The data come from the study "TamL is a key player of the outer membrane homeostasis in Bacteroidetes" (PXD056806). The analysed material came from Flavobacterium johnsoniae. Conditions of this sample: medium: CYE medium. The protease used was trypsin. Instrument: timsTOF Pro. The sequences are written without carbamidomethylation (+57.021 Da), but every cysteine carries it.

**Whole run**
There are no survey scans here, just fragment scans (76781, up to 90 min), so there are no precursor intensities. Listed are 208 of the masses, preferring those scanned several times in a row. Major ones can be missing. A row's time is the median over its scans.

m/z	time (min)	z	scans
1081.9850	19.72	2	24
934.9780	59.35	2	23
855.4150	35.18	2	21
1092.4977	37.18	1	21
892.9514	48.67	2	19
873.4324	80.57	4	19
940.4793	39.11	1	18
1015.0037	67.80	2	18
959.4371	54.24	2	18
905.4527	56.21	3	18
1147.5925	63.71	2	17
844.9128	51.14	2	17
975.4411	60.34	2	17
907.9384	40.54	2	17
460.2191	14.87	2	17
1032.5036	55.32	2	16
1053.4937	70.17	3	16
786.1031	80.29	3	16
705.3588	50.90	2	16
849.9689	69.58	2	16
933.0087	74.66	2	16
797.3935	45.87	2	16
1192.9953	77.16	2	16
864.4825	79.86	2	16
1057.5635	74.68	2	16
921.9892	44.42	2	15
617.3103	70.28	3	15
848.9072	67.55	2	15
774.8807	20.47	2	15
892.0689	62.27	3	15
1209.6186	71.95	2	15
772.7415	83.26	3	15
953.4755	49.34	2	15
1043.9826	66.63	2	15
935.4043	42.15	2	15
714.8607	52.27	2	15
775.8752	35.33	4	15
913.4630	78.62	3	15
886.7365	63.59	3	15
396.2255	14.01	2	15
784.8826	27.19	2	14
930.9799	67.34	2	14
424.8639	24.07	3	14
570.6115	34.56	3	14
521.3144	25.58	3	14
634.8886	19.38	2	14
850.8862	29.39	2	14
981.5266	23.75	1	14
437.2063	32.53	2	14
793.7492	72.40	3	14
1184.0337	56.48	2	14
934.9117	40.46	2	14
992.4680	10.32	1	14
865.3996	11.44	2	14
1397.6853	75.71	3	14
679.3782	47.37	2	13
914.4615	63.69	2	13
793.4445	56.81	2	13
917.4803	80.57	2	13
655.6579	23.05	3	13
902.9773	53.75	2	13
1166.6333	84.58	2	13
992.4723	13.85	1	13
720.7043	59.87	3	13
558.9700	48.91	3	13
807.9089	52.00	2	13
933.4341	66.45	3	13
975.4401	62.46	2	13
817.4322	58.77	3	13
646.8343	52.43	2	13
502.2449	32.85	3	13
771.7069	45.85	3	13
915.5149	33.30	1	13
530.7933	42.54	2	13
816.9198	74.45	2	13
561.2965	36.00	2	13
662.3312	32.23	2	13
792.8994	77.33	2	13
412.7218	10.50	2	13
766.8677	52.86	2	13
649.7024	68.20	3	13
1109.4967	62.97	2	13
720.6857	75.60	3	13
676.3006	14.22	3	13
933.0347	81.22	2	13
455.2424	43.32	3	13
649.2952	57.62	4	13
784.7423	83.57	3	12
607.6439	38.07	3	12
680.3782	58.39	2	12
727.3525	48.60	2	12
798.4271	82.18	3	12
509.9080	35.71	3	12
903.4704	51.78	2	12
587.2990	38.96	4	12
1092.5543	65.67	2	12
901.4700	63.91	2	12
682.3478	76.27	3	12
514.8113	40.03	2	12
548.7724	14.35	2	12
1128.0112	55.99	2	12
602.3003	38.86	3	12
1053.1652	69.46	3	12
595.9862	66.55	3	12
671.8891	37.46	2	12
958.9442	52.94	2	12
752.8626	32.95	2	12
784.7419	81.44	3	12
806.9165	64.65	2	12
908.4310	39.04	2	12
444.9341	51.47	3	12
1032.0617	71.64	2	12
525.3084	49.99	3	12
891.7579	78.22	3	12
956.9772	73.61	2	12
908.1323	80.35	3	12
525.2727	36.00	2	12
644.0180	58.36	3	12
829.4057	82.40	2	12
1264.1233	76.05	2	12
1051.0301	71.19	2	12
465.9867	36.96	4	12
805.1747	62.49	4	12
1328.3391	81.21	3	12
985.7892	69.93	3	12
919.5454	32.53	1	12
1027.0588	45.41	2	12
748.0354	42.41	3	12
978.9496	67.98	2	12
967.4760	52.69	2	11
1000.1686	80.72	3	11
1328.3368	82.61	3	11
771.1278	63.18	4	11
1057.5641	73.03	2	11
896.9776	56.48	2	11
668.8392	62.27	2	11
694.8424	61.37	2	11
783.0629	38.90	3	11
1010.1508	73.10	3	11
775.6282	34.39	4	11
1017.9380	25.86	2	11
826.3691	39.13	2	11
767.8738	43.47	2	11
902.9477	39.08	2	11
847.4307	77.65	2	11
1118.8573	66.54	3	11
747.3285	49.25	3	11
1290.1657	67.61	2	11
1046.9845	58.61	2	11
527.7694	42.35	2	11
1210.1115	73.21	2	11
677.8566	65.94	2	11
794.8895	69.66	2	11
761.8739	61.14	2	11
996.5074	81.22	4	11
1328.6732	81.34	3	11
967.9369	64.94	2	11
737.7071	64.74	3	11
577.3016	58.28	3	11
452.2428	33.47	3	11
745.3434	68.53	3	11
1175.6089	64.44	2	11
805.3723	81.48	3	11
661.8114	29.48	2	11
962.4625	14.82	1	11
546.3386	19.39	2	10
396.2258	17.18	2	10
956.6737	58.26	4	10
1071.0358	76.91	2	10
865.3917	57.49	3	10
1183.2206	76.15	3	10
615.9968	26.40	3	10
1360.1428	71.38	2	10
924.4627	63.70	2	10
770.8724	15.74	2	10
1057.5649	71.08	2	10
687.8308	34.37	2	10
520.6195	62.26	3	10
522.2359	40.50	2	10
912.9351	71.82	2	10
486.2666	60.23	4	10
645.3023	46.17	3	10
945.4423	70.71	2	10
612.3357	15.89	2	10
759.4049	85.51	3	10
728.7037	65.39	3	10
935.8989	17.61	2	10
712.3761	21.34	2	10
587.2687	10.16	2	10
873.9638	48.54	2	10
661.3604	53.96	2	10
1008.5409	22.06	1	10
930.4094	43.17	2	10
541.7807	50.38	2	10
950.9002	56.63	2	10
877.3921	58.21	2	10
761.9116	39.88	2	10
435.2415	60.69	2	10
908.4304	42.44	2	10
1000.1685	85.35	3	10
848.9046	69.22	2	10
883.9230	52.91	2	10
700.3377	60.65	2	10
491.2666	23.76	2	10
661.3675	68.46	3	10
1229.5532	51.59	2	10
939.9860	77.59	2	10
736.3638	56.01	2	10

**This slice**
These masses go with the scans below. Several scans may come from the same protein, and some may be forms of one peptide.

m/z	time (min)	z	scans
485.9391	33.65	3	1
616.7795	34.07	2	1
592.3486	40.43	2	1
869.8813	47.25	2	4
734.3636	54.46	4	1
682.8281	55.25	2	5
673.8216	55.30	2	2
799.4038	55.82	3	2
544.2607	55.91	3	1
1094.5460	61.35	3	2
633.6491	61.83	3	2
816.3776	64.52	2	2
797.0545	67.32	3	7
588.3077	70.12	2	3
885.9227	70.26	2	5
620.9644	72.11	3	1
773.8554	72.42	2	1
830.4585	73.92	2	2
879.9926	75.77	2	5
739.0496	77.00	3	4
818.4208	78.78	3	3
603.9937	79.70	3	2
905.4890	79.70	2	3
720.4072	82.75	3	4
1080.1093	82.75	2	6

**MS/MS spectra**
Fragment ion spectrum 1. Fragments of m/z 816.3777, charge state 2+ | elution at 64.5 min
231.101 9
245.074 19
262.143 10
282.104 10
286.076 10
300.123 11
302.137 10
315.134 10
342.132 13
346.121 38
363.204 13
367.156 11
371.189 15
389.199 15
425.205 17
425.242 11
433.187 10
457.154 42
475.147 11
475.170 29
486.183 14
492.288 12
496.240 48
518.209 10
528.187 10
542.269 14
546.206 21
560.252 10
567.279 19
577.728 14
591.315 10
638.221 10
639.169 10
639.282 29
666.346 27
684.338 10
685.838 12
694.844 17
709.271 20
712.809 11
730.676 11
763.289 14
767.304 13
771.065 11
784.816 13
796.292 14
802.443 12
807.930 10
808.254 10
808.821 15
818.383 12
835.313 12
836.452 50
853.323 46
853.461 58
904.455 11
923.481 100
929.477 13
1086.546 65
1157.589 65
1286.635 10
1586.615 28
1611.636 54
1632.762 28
Shortlist: {"N[+0.9840]ETEAYSGLVAAYDK": "99%"}
Fragment ions: b2+ at 245.074, y2+ at 262.143, internal TEA at 302.137, b3+ at 346.121, y3+ at 425.205, b4-H2O+ at 457.154, b4+ at 475.170, y4+ at 496.240, a5+ at 518.209, b5-H2O+ at 528.187, b5+ at 546.206, y5+ at 567.279, y6+ at 666.346, y13-NH3++ at 685.838, b6+ at 709.271, b7+ at 796.292, b8-H2O+ at 835.313, y8+ at 836.452, b8+ at 853.323, y9+ at 923.481, y10+ at 1086.546, y11+ at 1157.589, y12+ at 1286.635

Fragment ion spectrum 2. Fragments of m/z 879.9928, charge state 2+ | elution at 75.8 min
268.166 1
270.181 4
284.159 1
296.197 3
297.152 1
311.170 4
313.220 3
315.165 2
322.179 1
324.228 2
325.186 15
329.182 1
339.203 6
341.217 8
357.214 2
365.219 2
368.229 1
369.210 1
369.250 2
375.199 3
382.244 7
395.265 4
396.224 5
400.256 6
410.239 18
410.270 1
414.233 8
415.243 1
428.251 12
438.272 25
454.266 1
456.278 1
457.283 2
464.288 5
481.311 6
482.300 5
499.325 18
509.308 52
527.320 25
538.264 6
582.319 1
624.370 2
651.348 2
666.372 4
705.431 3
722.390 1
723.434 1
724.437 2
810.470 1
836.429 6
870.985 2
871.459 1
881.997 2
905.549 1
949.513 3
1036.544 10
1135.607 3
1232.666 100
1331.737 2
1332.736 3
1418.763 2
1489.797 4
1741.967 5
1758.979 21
Shortlist: {"VGLASVPVSLNAIYAER": "99%"}
Fragment ions: b3+ at 270.181, internal SVP at 284.159, internal VPV at 296.197, internal SLN at 315.165, internal GLAS at 329.182, b4+ at 341.217, y3+ at 375.199, a5+ at 400.256, b5-H2O+ at 410.239, internal VSLN at 414.233, b5+ at 428.251, a6+ at 499.325, b6-H2O+ at 509.308, b6+ at 527.320, y4+ at 538.264, b7+ at 624.370, y5+ at 651.348, y12++ at 666.372, b8-H2O+ at 705.431, y6+ at 722.390, b8+ at 723.434, b9+ at 810.470, y7+ at 836.429, prec-H2O++ at 870.985, b10-H2O+ at 905.549, y8+ at 949.513, y9+ at 1036.544, y10+ at 1135.607, y11+ at 1232.666, y12+ at 1331.737, y12+ isotope at 1332.736, y13+ at 1418.763, y14+ at 1489.797, prec+ at 1758.979

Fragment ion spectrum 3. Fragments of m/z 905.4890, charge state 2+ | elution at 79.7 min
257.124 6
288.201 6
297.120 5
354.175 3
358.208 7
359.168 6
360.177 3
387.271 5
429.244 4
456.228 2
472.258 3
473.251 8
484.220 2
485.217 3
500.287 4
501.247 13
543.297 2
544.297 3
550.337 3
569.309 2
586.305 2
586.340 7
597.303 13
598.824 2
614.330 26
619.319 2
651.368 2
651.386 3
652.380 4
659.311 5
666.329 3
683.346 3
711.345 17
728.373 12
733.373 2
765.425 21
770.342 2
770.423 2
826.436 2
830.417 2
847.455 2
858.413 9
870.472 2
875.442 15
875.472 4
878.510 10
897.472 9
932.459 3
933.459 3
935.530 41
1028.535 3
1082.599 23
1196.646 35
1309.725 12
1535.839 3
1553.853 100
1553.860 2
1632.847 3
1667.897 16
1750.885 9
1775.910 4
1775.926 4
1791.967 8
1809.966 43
Shortlist: {"AANPFLNFGINTYVIR": "99%"}
Fragment ions: b3+ at 257.124, y2+ at 288.201, b4+ at 354.175, internal NPF at 359.168, y3+ at 387.271, internal NPFL at 472.258, a5+ at 473.251, b5-NH3+ at 484.220, b5+ at 501.247, y4+ at 550.337, b6-NH3+ at 597.303, y10++ at 598.824, b6+ at 614.330, y5+ at 651.386, b7-NH3+ at 711.345, b7+ at 728.373, y6+ at 765.425, b8-NH3+ at 858.413, b8+ at 875.442, y7+ at 878.510, b9+ at 932.459, b9+ isotope at 933.459, y8+ at 935.530, y9+ at 1082.599, y10+ at 1196.646, y11+ at 1309.725, y13-H2O+ at 1535.839, y13+ at 1553.853, y14+ at 1667.897, prec+ at 1809.966

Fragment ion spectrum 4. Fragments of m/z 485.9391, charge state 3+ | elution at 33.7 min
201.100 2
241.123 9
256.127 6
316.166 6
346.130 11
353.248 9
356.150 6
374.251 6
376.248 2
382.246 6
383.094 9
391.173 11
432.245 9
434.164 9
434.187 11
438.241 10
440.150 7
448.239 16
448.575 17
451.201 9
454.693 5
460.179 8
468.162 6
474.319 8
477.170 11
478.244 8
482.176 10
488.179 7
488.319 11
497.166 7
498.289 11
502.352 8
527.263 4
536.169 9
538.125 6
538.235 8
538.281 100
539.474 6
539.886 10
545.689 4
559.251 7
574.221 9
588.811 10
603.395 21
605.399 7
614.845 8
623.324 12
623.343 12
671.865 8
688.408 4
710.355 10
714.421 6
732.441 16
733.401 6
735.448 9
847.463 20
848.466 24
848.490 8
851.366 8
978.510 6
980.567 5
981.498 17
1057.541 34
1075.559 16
Shortlist: {"LPGIPMDETKKAR": "99%"}
Fragment ions: y3+ at 374.251, internal MDET at 477.170, y4+ at 502.352, y9++ at 538.281, internal PMDET at 574.221, y5+ at 603.395, y11++ at 623.343, y12++ at 671.865, y6-H2O+ at 714.421, y6+ at 732.441, y7+ at 847.463, y8+ at 978.510, y9-H2O+ at 1057.541, y9+ at 1075.559

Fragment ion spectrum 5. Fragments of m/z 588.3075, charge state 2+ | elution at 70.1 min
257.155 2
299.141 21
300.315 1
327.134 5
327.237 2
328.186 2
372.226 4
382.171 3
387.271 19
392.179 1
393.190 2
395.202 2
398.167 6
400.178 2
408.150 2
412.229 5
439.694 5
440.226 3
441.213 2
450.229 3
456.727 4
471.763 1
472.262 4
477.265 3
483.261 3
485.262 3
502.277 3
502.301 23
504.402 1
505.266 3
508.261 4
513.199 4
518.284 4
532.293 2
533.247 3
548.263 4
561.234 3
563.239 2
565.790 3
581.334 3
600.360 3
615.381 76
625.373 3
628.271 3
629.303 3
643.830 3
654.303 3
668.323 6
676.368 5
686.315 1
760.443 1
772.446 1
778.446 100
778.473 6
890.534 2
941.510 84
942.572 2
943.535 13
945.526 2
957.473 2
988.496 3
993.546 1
Shortlist: {"AYYYLDLVR": "99%"}
Fragment ions: internal YY-CO at 299.141, internal YY at 327.134, internal DLV at 328.186, y3+ at 387.271, internal YLD at 392.179, b3+ at 398.167, y4+ at 502.301, internal YLDL at 505.266, b4+ at 561.234, y5+ at 615.381, y6+ at 778.446, y7+ at 941.510

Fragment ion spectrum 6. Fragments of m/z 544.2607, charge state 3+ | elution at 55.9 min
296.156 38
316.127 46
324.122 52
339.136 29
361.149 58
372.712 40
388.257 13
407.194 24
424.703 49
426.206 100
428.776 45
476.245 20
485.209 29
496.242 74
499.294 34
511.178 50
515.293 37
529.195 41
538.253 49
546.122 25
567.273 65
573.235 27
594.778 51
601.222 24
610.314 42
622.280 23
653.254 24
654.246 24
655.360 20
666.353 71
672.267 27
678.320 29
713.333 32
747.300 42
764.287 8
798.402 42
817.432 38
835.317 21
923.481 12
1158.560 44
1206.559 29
Against scan 1, this peptide measures about 0.98 Da lighter. Recurring here: scan 1's y4+, y5+, y6+ and y9+.
Shortlist: {"NETEAYSGLVAAYDK": "90%"}
Fragment ions: y3-H2O+ at 407.194, y4+ at 496.242, prec-H2O+++ at 538.253, y5+ at 567.273, y6+ at 666.353, b8-NH3+ at 835.317, y9+ at 923.481, b12+ at 1206.559

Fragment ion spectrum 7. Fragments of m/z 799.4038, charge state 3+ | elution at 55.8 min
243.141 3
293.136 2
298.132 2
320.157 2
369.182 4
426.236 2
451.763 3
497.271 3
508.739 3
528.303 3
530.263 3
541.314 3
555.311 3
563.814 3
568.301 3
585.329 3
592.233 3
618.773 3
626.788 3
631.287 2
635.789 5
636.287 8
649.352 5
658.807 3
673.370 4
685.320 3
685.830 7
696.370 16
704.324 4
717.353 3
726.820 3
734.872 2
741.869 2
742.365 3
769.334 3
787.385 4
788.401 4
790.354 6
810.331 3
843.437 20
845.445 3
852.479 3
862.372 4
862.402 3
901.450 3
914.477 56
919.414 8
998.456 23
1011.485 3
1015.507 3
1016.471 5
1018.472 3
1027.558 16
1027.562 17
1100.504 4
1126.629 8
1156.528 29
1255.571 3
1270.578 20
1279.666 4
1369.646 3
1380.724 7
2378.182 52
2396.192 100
Shortlist: {"KPEAAAQFALVNGT[-18.0106]PGGTSSYGYK": "90%"}
Fragment ions: b4+ at 426.236, b5+ at 497.271, y10++ at 508.739, y4+ at 530.263, b11-NH3++ at 555.311, b11++ at 563.814, b6+ at 568.301, y13-H2O++ at 626.788, y13++ at 635.789, b13++ at 649.352, y14++ at 685.320, b7+ at 696.370, y6+ at 704.324, y15++ at 741.869, y15++ isotope at 742.365, b8+ at 843.437, y8+ at 862.402, b9+ at 914.477, y9+ at 919.414, y10-H2O+ at 998.456, b21++ at 1015.507, y10+ at 1016.471, b10+ at 1027.558, b11+ at 1126.629, y12+ at 1156.528, y13+ at 1270.578, b13-H2O+ at 1279.666, y14+ at 1369.646, b14+ at 1380.724, prec+ at 2396.192

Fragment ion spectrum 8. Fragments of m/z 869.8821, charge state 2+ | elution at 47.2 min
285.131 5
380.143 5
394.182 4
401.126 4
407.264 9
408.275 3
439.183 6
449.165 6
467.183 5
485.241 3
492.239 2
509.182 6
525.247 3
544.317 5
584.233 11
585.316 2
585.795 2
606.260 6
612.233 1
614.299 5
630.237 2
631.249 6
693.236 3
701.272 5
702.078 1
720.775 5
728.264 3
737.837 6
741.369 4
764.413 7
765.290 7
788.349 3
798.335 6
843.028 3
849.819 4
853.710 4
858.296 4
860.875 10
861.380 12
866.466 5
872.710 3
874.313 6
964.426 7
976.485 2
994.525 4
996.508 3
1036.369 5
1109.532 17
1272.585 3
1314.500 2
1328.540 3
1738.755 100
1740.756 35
Shortlist: {"YTDSYN[+0.9840]ETGYHFIK": "99%"}
Fragment ions: b3+ at 380.143, y3+ at 407.264, a4+ at 439.183, b4-H2O+ at 449.165, b4+ at 467.183, y4+ at 544.317, b5-H2O+ at 612.233, b5+ at 630.237, y12++ at 737.837, y6+ at 764.413, y13++ at 788.349, prec-H2O++ at 860.875, prec-NH3++ at 861.380, b7+ at 874.313, y8-H2O+ at 976.485, y9+ at 1109.532, y10+ at 1272.585, b11-H2O+ at 1314.500, prec+ at 1738.755

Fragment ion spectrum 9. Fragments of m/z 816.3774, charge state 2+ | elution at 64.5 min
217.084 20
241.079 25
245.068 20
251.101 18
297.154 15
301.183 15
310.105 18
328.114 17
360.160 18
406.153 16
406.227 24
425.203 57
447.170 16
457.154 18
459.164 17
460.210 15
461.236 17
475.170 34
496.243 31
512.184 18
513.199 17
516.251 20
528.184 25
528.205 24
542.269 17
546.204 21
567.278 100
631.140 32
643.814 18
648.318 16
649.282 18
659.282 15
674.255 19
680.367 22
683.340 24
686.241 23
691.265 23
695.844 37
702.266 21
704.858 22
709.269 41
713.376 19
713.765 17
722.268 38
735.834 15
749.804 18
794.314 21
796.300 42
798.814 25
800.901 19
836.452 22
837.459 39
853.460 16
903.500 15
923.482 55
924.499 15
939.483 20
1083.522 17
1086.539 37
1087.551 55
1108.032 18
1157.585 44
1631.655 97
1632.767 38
The same precursor as scan 1 and at about the same time. The peaks in common include scan 1's b7+, y3+, y4+, y5+, y8+, y9+, y10+ and y11+.
Shortlist: {"N[+0.9840]ETEAYSGLVAAYDK": "98%"}
Fragment ions: a2+ at 217.084, b3-H2O+ at 328.114, y3+ at 425.203, a4+ at 447.170, b4-H2O+ at 457.154, b4+ at 475.170, y4+ at 496.243, b5+ at 546.204, y5+ at 567.278, y12++ at 643.814, b6+ at 709.269, b7+ at 796.300, y8+ at 836.452, y9+ at 923.482, y10+ at 1086.539, y11+ at 1157.585

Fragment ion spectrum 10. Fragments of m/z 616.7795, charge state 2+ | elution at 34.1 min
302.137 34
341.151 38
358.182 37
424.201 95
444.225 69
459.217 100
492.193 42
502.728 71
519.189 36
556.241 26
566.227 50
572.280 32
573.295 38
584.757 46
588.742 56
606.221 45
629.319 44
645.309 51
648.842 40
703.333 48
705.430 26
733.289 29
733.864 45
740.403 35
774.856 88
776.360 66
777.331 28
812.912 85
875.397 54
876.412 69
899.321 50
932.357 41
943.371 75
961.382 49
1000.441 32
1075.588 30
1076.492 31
Shortlist: {"DLQ[+0.9840]TAMQGDPR": "95%"}
Fragment ions: internal Q[+0.9840]TA at 302.137, y4+ at 444.225, b4+ at 459.217, y9++ at 502.728, y5+ at 572.280, y6+ at 703.333, y8+ at 875.397, b9-H2O+ at 943.371, b9+ at 961.382

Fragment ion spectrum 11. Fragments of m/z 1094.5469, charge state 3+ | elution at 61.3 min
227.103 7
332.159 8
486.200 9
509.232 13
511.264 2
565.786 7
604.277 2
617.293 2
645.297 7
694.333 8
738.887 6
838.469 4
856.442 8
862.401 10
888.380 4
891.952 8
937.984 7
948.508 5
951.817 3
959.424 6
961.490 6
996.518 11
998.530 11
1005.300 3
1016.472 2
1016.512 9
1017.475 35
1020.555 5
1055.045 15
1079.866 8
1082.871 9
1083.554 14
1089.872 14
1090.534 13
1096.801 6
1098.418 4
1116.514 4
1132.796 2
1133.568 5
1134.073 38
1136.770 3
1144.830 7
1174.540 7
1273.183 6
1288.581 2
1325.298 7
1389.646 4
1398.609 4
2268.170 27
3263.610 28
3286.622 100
Shortlist: {"AYLYDNKKPEAAAQFALVNGTPGGTSSYGYK": "90%"}
Fragment ions: b4+ at 511.264, y5+ at 617.293, y14++ at 694.333, y8+ at 862.401, b8+ at 996.518, y10+ at 1016.472, y29+++ at 1016.512, b21++ at 1133.568, y12+ at 1174.540, y13+ at 1288.581

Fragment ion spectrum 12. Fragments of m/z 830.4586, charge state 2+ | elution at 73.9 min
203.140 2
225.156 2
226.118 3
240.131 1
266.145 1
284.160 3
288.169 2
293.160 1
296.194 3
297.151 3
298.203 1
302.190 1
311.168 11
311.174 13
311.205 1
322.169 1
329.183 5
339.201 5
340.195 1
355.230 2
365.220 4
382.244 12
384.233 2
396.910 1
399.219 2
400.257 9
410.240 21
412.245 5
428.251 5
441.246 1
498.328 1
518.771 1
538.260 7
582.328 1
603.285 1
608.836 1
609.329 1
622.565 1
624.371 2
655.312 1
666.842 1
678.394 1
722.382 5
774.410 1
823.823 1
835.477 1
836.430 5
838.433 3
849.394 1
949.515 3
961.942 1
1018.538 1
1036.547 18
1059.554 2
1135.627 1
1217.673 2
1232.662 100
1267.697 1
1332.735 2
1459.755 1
Compared with scan 2, this peptide measures about 99.07 Da lighter. The peaks in common include that scan's y4+, y6+, y7+, y8+, y9+, y10+ and y11+. Shifted by that mass: scan 2's b5+ to 329.183 (b4+ here), b6+ to 428.251 (b5+ here), b8+ to 624.371 (b7+ here).
Shortlist: {"GLASVPVSLNAIYAER": "99%"}
Fragment ions: internal SVP at 284.160, internal VPV at 296.194, b4-H2O+ at 311.174, b4+ at 329.183, a5+ at 400.257, b5-H2O+ at 410.240, b5+ at 428.251, y9++ at 518.771, y4+ at 538.260, internal PVSLNA at 582.328, b7+ at 624.371, y6+ at 722.382, y7+ at 836.430, y8+ at 949.515, y9-H2O+ at 1018.538, y9+ at 1036.547, y10+ at 1135.627, y11+ at 1232.662, b13-H2O+ at 1267.697

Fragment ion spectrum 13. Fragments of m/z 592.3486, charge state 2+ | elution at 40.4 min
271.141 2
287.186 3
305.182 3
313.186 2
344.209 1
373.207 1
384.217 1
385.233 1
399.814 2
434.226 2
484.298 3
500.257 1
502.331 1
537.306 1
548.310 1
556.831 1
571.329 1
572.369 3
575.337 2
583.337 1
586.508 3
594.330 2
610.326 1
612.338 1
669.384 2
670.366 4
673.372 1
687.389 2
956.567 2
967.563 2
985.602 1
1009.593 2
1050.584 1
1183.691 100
Shortlist: {"AQALLDAVRAR": "99%"}
Fragment ions: b3+ at 271.141, b4+ at 384.217, y3-NH3+ at 385.233, y4-NH3+ at 484.298, y10-NH3++ at 548.310, y10++ at 556.831, y5+ at 572.369, prec-H2O++ at 583.337, b6-H2O+ at 594.330, b6+ at 612.338, y6-H2O+ at 669.384, y6-NH3+ at 670.366, y6+ at 687.389, y9-NH3+ at 967.563, b10+ at 1009.593, prec+ at 1183.691

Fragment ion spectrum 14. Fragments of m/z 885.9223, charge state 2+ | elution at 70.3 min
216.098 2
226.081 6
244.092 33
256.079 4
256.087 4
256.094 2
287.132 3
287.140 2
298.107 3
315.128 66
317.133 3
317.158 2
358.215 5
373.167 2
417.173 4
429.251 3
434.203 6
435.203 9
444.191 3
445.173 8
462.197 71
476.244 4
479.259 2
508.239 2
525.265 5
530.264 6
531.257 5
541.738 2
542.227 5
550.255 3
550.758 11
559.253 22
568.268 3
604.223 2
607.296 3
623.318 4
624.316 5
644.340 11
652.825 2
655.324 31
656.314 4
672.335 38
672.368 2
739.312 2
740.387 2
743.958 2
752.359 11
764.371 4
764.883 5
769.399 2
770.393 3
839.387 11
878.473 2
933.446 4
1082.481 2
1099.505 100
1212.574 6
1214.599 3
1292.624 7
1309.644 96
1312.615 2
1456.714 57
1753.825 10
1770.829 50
Shortlist: {"NEAFPIPYSEFNNTK": "99%"}
Fragment ions: a2+ at 216.098, b2-H2O+ at 226.081, b2+ at 244.092, a3+ at 287.132, b3-NH3+ at 298.107, b3+ at 315.128, internal AFPI at 429.251, a4+ at 434.203, b4-H2O+ at 444.191, b4-NH3+ at 445.173, b4+ at 462.197, y4+ at 476.244, a5+ at 531.257, y9-NH3++ at 541.738, b5-NH3+ at 542.227, y9++ at 550.255, b5+ at 559.253, y5+ at 623.318, a6+ at 644.340, y11++ at 655.324, b6+ at 672.335, y6+ at 752.359, y13++ at 764.371, b7+ at 769.399, y7+ at 839.387, y9-NH3+ at 1082.481, y9+ at 1099.505, y10+ at 1212.574, y11-NH3+ at 1292.624, y11+ at 1309.644, y12+ at 1456.714, prec+ at 1770.829

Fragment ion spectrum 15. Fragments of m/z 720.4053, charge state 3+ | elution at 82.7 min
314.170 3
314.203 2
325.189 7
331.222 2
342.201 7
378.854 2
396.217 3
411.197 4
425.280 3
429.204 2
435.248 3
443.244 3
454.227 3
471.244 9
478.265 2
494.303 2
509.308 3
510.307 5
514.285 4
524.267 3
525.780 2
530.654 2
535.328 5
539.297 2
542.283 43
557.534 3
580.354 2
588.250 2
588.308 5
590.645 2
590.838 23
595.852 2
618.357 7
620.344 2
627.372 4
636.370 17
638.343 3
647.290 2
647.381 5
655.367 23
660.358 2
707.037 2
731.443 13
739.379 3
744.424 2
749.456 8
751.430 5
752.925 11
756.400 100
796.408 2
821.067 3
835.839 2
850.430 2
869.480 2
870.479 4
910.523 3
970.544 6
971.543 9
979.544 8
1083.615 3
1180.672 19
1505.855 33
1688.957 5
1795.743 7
Shortlist: {"DLIEAIPNLPITLPANELGR": "99%"}
Fragment ions: internal IEA at 314.170, a3+ at 314.203, internal IPN at 325.189, b3+ at 342.201, y8++ at 435.248, b4+ at 471.244, a5+ at 514.285, b5-H2O+ at 524.267, internal PNLPI at 535.328, b5+ at 542.283, y5+ at 588.308, y11++ at 590.838, a6+ at 627.372, internal PNLPIT at 636.370, y12++ at 647.381, b6+ at 655.367, y7-NH3+ at 739.379, y14-NH3++ at 744.424, y14++ at 752.925, y7+ at 756.400, y8+ at 869.480, y9+ at 970.544, b9+ at 979.544, y10+ at 1083.615, y11+ at 1180.672, y16+ at 1688.957

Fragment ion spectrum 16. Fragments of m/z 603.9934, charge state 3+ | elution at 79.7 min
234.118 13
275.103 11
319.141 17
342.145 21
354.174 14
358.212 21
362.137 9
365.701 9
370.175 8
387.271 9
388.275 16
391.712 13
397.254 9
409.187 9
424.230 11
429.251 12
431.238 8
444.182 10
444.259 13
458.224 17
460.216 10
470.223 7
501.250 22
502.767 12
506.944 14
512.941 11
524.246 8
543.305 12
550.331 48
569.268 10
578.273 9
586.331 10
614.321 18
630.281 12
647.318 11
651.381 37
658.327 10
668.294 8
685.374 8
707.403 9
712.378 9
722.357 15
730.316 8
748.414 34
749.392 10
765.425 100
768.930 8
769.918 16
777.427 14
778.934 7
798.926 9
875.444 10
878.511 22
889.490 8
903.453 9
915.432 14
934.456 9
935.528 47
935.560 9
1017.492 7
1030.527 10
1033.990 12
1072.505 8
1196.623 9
Same neutral mass as scan 3, at another charge and at about the same time. The peaks in common include scan 3's b8+, y3+, y4+, y5+, y6+, y7+, y8+ and y10+.
Shortlist: {"AANPFLNFGINTYVIR": "99%"}
Fragment ions: internal NFG at 319.141, b4+ at 354.174, internal PFL at 358.212, y3+ at 387.271, y7-NH3++ at 431.238, b5+ at 501.250, y4+ at 550.331, a6+ at 586.331, b6+ at 614.321, y5+ at 651.381, y6-NH3+ at 748.414, y6+ at 765.425, y13++ at 777.427, b8+ at 875.444, y7+ at 878.511, b9-NH3+ at 915.432, y8+ at 935.528, y10+ at 1196.623

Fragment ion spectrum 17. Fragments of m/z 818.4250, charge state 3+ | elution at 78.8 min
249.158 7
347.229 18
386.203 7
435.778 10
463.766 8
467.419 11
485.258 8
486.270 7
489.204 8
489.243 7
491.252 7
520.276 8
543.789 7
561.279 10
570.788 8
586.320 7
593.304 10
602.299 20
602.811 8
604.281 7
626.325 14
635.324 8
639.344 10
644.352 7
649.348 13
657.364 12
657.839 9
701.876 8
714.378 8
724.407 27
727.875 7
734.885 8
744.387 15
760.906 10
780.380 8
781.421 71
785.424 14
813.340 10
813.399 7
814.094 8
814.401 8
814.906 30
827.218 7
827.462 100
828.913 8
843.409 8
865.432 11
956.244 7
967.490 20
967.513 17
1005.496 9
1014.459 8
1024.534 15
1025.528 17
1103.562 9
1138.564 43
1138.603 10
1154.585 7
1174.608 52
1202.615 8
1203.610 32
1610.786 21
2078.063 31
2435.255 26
Shortlist: {"KEAGVTAGLPDYINGWGFMVVTK": "99%"}
Fragment ions: y3+ at 347.229, b4+ at 386.203, b11++ at 520.276, y10-NH3++ at 561.279, b6+ at 586.320, b12-NH3++ at 593.304, y11++ at 626.325, b7-H2O+ at 639.344, b13-H2O++ at 649.348, b7+ at 657.364, b8+ at 714.378, y6+ at 724.407, b15-H2O++ at 734.885, y7+ at 781.421, b9+ at 827.462, b17++ at 865.432, y8+ at 967.513, y9+ at 1024.534, y19-H2O++ at 1025.528, b21++ at 1103.562, y10+ at 1138.564, y22-NH3++ at 1154.585, a12+ at 1174.608, b12+ at 1202.615

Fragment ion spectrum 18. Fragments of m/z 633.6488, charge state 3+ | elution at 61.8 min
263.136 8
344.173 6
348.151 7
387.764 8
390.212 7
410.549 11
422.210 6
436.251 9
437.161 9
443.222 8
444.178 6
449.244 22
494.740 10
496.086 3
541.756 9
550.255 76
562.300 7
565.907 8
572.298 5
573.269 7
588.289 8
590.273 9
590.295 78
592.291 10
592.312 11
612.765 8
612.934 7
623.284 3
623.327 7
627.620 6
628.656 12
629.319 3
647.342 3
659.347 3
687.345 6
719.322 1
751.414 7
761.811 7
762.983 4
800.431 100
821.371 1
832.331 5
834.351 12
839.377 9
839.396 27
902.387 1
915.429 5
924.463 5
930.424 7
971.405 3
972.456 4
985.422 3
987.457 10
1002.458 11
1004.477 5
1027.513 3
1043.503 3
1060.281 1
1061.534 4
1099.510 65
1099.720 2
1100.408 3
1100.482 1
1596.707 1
Compared with scan 14, this peptide measures about 128.09 Da heavier. The peaks in common include scan 14's y7+, y9+ and y9++. Moved by the same mass: scan 14's b3+ to 443.222 (b4+ here), b4+ to 590.295 (b5+ here), b5+ to 687.345 (b6+ here), b6+ to 800.431 (b7+ here).
Shortlist: {"KNEAFPIPYSEFNNTK": "90%"}
Fragment ions: b6++ at 344.173, b4+ at 443.222, b8++ at 449.244, y9++ at 550.255, a5+ at 562.300, b5-NH3+ at 573.269, b5+ at 590.295, a6+ at 659.347, b6+ at 687.345, b7+ at 800.431, y7-H2O+ at 821.371, y7+ at 839.396, y8-NH3+ at 985.422, y8+ at 1002.458, b9-NH3+ at 1043.503, y9+ at 1099.510

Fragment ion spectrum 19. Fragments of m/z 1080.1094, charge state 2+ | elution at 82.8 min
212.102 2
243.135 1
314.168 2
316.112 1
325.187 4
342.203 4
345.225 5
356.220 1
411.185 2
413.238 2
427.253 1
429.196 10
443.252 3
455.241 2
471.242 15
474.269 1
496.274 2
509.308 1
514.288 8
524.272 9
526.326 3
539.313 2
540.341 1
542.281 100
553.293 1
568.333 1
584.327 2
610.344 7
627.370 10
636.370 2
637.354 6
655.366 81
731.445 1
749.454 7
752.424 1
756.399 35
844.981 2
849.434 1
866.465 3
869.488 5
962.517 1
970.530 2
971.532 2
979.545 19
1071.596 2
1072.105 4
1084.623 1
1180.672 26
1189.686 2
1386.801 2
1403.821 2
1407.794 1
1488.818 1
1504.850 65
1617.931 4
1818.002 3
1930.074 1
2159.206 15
The same neutral mass as scan 15, in a different charge state and at about the same time. The peaks in common include that scan's b4+, b5+, b6+, b9+, y7+, y8+, y9+ and y11+.
Shortlist: {"DLIEAIPNLPITLPANELGR": "99%"}
Fragment ions: internal PN at 212.102, internal IE at 243.135, internal IPN at 325.187, b3+ at 342.203, y3+ at 345.225, internal LIE at 356.220, internal LIEA at 427.253, a4+ at 443.252, b4+ at 471.242, y4+ at 474.269, a5+ at 514.288, b5-H2O+ at 524.272, b5+ at 542.281, a6+ at 627.370, internal PNLPIT at 636.370, b6-H2O+ at 637.354, b6+ at 655.366, b7+ at 752.424, y7+ at 756.399, y16++ at 844.981, b8-NH3+ at 849.434, b8+ at 866.465, y8+ at 869.488, b9-NH3+ at 962.517, y9+ at 970.530, y9+ isotope at 971.532, b9+ at 979.545, prec-NH3++ at 1071.596, prec-NH3++ isotope at 1072.105, y11+ at 1180.672, b11+ at 1189.686, b13-NH3+ at 1386.801, b13+ at 1403.821, y13+ at 1407.794, y14+ at 1504.850, y15+ at 1617.931, y17+ at 1818.002, prec+ at 2159.206

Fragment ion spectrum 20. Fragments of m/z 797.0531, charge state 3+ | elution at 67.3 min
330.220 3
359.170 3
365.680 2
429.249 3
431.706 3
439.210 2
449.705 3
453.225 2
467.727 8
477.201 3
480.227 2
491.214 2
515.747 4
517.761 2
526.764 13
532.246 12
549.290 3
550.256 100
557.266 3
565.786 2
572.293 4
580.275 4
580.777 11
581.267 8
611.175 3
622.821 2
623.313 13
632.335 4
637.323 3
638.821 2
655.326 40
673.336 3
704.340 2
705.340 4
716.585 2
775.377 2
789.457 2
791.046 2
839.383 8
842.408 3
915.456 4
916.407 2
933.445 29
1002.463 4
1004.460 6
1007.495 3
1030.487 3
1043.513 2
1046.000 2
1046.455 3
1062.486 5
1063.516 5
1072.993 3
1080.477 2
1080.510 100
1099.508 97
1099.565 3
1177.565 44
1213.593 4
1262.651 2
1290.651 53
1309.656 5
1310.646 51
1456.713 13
Relative to scan 18, this peptide measures about 490.21 Da heavier. Shared peaks include that scan's y7+, y8+, y9+ and y9++. Moved by the same mass: that scan's b4+ to 933.445 (b9+ here), b5+ to 1080.510 (b10+ here), b6+ to 1177.565 (b11+ here), b7+ to 1290.651 (b12+ here).
Shortlist: {"GFTANKNEAFPIPYSEFNNTK": "90%"}
Fragment ions: b4-H2O+ at 359.170, internal AFPI at 429.249, b8++ at 431.706, internal PYSE at 477.201, b10-NH3++ at 532.246, y9++ at 550.256, b11-H2O++ at 580.275, b11-NH3++ at 580.777, y5+ at 623.313, b12-NH3++ at 637.323, y11++ at 655.326, prec-H2O+++ at 791.046, y7+ at 839.383, b9-NH3+ at 916.407, b9+ at 933.445, y8+ at 1002.463, b10-H2O+ at 1062.486, b10+ at 1080.510, y9+ at 1099.508, b11+ at 1177.565, a12+ at 1262.651, b12+ at 1290.651, y11+ at 1309.656, y12+ at 1456.713

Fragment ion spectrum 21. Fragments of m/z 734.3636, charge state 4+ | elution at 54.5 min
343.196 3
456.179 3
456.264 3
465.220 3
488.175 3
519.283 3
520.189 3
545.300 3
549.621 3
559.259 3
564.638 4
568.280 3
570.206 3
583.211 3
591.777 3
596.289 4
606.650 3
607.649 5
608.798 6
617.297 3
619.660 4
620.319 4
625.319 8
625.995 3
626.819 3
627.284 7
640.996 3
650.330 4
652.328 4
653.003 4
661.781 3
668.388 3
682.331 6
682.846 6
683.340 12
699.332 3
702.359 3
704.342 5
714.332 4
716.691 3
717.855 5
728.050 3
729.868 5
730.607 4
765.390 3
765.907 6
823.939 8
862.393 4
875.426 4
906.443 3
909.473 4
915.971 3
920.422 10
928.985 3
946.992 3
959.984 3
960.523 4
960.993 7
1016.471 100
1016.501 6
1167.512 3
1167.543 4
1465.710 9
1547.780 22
Against scan 11, the neutral mass is about 347.19 Da lighter. The peaks in common include scan 11's y5+, y8+ and y10+. Shifted by that mass, divided by the ion's charge: scan 11's b21++ to 959.984 (b18++ here).
Shortlist: {"YDNKKPEAAAQFALVNGTPGGTSSYGYK": "90%"}
Fragment ions: b8-NH3++ at 465.220, b15+++ at 549.621, y11++ at 559.259, b17+++ at 606.650, b11++ at 608.798, y5+ at 617.297, b12++ at 682.331, b13++ at 717.855, prec-H2O++++ at 729.868, b14-H2O++ at 765.390, b15++ at 823.939, y8+ at 862.393, b7+ at 875.426, b17++ at 909.473, b18++ at 959.984, y10+ at 1016.471, b14+ at 1547.780

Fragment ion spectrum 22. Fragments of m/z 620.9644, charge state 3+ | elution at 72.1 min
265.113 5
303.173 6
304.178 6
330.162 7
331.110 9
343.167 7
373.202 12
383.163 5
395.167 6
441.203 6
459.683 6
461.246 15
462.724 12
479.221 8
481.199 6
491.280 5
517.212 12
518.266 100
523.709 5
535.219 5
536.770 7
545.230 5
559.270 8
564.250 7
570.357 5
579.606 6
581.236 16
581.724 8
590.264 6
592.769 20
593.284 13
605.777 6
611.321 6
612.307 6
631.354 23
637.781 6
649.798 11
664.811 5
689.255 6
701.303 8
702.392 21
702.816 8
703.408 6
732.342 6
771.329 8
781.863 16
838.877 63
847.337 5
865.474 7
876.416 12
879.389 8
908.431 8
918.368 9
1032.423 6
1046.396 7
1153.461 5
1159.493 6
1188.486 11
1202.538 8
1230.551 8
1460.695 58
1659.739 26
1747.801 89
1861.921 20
Shortlist: {"LADTYLMEAEALGGTGAR with a sodium ion in place of a proton (+21.982 Da) (unlocalised)": "90%"}
Fragment ions: y3+ at 303.173, y5+ at 461.246, y10++ at 462.724, y6+ at 518.266, y12++ at 592.769, y7+ at 631.354, y8+ at 702.392, y16++ at 838.877, b10+ at 1159.493, a11+ at 1202.538, b11+ at 1230.551, y14+ at 1460.695, y16-NH3+ at 1659.739, y17+ at 1747.801

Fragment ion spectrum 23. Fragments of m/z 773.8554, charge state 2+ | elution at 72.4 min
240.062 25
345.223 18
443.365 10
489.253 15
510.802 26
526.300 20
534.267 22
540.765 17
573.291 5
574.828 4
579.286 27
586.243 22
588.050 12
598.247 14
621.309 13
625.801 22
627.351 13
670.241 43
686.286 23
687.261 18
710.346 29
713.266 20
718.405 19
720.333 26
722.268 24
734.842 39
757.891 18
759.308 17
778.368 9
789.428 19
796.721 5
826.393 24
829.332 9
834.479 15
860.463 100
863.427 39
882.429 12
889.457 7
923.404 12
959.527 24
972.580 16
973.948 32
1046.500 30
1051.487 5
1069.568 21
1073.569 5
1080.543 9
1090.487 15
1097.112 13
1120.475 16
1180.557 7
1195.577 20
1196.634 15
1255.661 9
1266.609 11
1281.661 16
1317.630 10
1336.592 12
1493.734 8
Shortlist: {"GDDEGNVAAQ[+0.9840]LMGIR": "70%", "none of these": "30%"}
Fragment ions: y3+ at 345.223, y12-H2O++ at 621.309, b7-NH3+ at 670.241, b7+ at 687.261, y6+ at 718.405, y7+ at 789.428, b9+ at 829.332, y8+ at 860.463, y9+ at 959.527, y10+ at 1073.569

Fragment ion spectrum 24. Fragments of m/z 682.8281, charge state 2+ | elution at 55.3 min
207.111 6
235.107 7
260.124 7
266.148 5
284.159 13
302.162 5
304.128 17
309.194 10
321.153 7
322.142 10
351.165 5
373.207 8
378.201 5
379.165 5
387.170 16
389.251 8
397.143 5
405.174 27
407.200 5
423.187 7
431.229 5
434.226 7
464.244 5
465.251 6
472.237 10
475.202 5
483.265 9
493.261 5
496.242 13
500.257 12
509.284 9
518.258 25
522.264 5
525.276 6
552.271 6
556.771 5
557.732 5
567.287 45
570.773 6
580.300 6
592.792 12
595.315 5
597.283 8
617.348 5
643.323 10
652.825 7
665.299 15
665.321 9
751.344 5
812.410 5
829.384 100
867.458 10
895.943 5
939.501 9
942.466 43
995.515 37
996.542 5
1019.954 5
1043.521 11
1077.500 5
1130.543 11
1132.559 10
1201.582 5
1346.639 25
Shortlist: {"YASTIFDAGTYR": "99%"}
Fragment ions: a2+ at 207.111, b2+ at 235.107, internal AST at 260.124, b3-H2O+ at 304.128, y2-NH3+ at 321.153, b3+ at 322.142, internal ASTI at 373.207, b4-H2O+ at 405.174, b4+ at 423.187, b5-H2O+ at 518.258, y9++ at 522.264, y10-H2O++ at 556.771, y5+ at 567.287, b6-H2O+ at 665.321, y7+ at 829.384, y8+ at 942.466, y9+ at 1043.521, y10+ at 1130.543, y11+ at 1201.582

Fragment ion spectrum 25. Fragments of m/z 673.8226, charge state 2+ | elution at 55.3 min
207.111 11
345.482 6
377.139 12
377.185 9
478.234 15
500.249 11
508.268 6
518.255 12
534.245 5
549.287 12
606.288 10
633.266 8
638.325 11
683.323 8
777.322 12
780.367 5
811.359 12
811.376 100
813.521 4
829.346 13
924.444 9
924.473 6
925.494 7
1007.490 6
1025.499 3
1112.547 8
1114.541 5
Against scan 24, the neutral mass is about 18.01 Da lighter. Moved by the same mass: that scan's y5+ to 549.287, y7+ to 811.376, y8+ to 924.444, y9+ to 1025.499, y10+ to 1112.547.
Shortlist: {"YASTIFDAGT[-18.0106]YR": "85%", "none of these": "15%"}
Fragment ions: a2+ at 207.111, y4+ at 478.234, b5-H2O+ at 518.255, y5+ at 549.287, b7-H2O+ at 780.367, y7+ at 811.376, y8+ at 924.444, y9-H2O+ at 1007.490, y9+ at 1025.499, y10+ at 1112.547

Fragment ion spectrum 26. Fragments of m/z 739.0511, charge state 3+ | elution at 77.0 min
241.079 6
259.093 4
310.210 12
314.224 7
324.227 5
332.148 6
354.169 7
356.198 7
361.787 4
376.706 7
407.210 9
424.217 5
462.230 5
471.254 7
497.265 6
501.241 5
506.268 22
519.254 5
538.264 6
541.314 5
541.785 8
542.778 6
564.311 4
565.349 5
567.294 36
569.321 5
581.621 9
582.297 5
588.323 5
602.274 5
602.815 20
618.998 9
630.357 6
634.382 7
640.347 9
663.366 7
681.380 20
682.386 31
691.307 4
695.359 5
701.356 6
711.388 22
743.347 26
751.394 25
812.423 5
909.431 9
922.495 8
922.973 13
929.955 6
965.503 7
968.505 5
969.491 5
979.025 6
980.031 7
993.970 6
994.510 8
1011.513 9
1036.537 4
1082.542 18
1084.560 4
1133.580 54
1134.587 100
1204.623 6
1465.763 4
Shortlist: {"EEIPLVMQAAPADVYAQIEK": "90%"}
Fragment ions: b2-H2O+ at 241.079, b2+ at 259.093, internal PLV at 310.210, internal IPL at 324.227, b3-H2O+ at 354.169, b5-H2O+ at 564.311, y10++ at 567.294, y11++ at 602.815, internal PLVMQA at 640.347, b6-H2O+ at 663.366, b6+ at 681.380, y6+ at 751.394, b7+ at 812.423, y17++ at 922.495, y8+ at 965.503, y18++ at 979.025, b9-NH3+ at 994.510, b9+ at 1011.513, y9+ at 1036.537, b10+ at 1082.542, y10+ at 1133.580, y11+ at 1204.623

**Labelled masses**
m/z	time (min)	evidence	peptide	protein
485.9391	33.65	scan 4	LPGIPMDETKKAR	Starch-binding associating with outer membrane (A0A1M5GES7)
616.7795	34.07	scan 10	DLQ[+0.9840]TAMQGDPR	Starch-binding associating with outer membrane (A0A1M5GES7)
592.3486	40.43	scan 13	AQALLDAVRAR	Starch-binding associating with outer membrane (A0A1M5GES7)
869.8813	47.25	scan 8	YTDSYN[+0.9840]ETGYHFIK	Starch-binding associating with outer membrane (A0A1M5GES7)
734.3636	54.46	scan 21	YDNKKPEAAAQFALVNGTPGGTSSYGYK	Starch-binding associating with outer membrane (A0A1M5GES7)
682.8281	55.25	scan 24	YASTIFDAGTYR	Starch-binding associating with outer membrane (A0A1M5GES7)
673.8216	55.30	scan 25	YASTIFDAGT[-18.0106]YR	Starch-binding associating with outer membrane (A0A1M5GES7)
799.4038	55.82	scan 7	KPEAAAQFALVNGT[-18.0106]PGGTSSYGYK	Starch-binding associating with outer membrane (A0A1M5GES7)
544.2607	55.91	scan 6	NETEAYSGLVAAYDK	Starch-binding associating with outer membrane (A0A1M5GES7)
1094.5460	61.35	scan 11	AYLYDNKKPEAAAQFALVNGTPGGTSSYGYK	Starch-binding associating with outer membrane (A0A1M5GES7)
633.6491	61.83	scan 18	KNEAFPIPYSEFNNTK	Starch-binding associating with outer membrane (A0A1M5GES7)
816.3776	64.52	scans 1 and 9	N[+0.9840]ETEAYSGLVAAYDK	Starch-binding associating with outer membrane (A0A1M5GES7)
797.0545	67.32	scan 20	GFTANKNEAFPIPYSEFNNTK	Starch-binding associating with outer membrane (A0A1M5GES7)
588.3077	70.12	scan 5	AYYYLDLVR	Starch-binding associating with outer membrane (A0A1M5GES7)
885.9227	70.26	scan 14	NEAFPIPYSEFNNTK	Starch-binding associating with outer membrane (A0A1M5GES7)
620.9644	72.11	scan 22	LADTYLMEAEALGGTGAR and a sodium ion in place of a proton (+21.982 Da), position not fixed by the fragments	Starch-binding associating with outer membrane (A0A1M5GES7)
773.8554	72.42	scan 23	GDDEGNVAAQ[+0.9840]LMGIR (uncertain)	Starch-binding associating with outer membrane (A0A1M5GES7), if the peptide is right
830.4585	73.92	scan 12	GLASVPVSLNAIYAER	Starch-binding associating with outer membrane (A0A1M5GES7)
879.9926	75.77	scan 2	VGLASVPVSLNAIYAER	Starch-binding associating with outer membrane (A0A1M5GES7)
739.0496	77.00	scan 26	EEIPLVMQAAPADVYAQIEK	Starch-binding associating with outer membrane (A0A1M5GES7)
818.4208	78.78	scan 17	KEAGVTAGLPDYINGWGFMVVTK	Starch-binding associating with outer membrane (A0A1M5GES7)
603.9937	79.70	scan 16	AANPFLNFGINTYVIR	Starch-binding associating with outer membrane (A0A1M5GES7)
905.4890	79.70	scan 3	AANPFLNFGINTYVIR	Starch-binding associating with outer membrane (A0A1M5GES7)
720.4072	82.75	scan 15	DLIEAIPNLPITLPANELGR	Starch-binding associating with outer membrane (A0A1M5GES7)
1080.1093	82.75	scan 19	DLIEAIPNLPITLPANELGR	Starch-binding associating with outer membrane (A0A1M5GES7)

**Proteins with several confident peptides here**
- Scans 1, 2, 3, 4, 5, 6, 7, 8, 9, 10, 11, 12, 13, 14, 15, 16, 17, 18, 19, 20, 21, 22, 24, 25 and 26: 20 peptides of Starch-binding associating with outer membrane (SAMN05444388_101373, A0A1M5GES7). These scans cover residues 44-58, 129-141, 151-159, 174-213, 226-256, 314-359, 372-385, 395-456 and 484-504 of its 511 residues. Scan 23 may belong here too.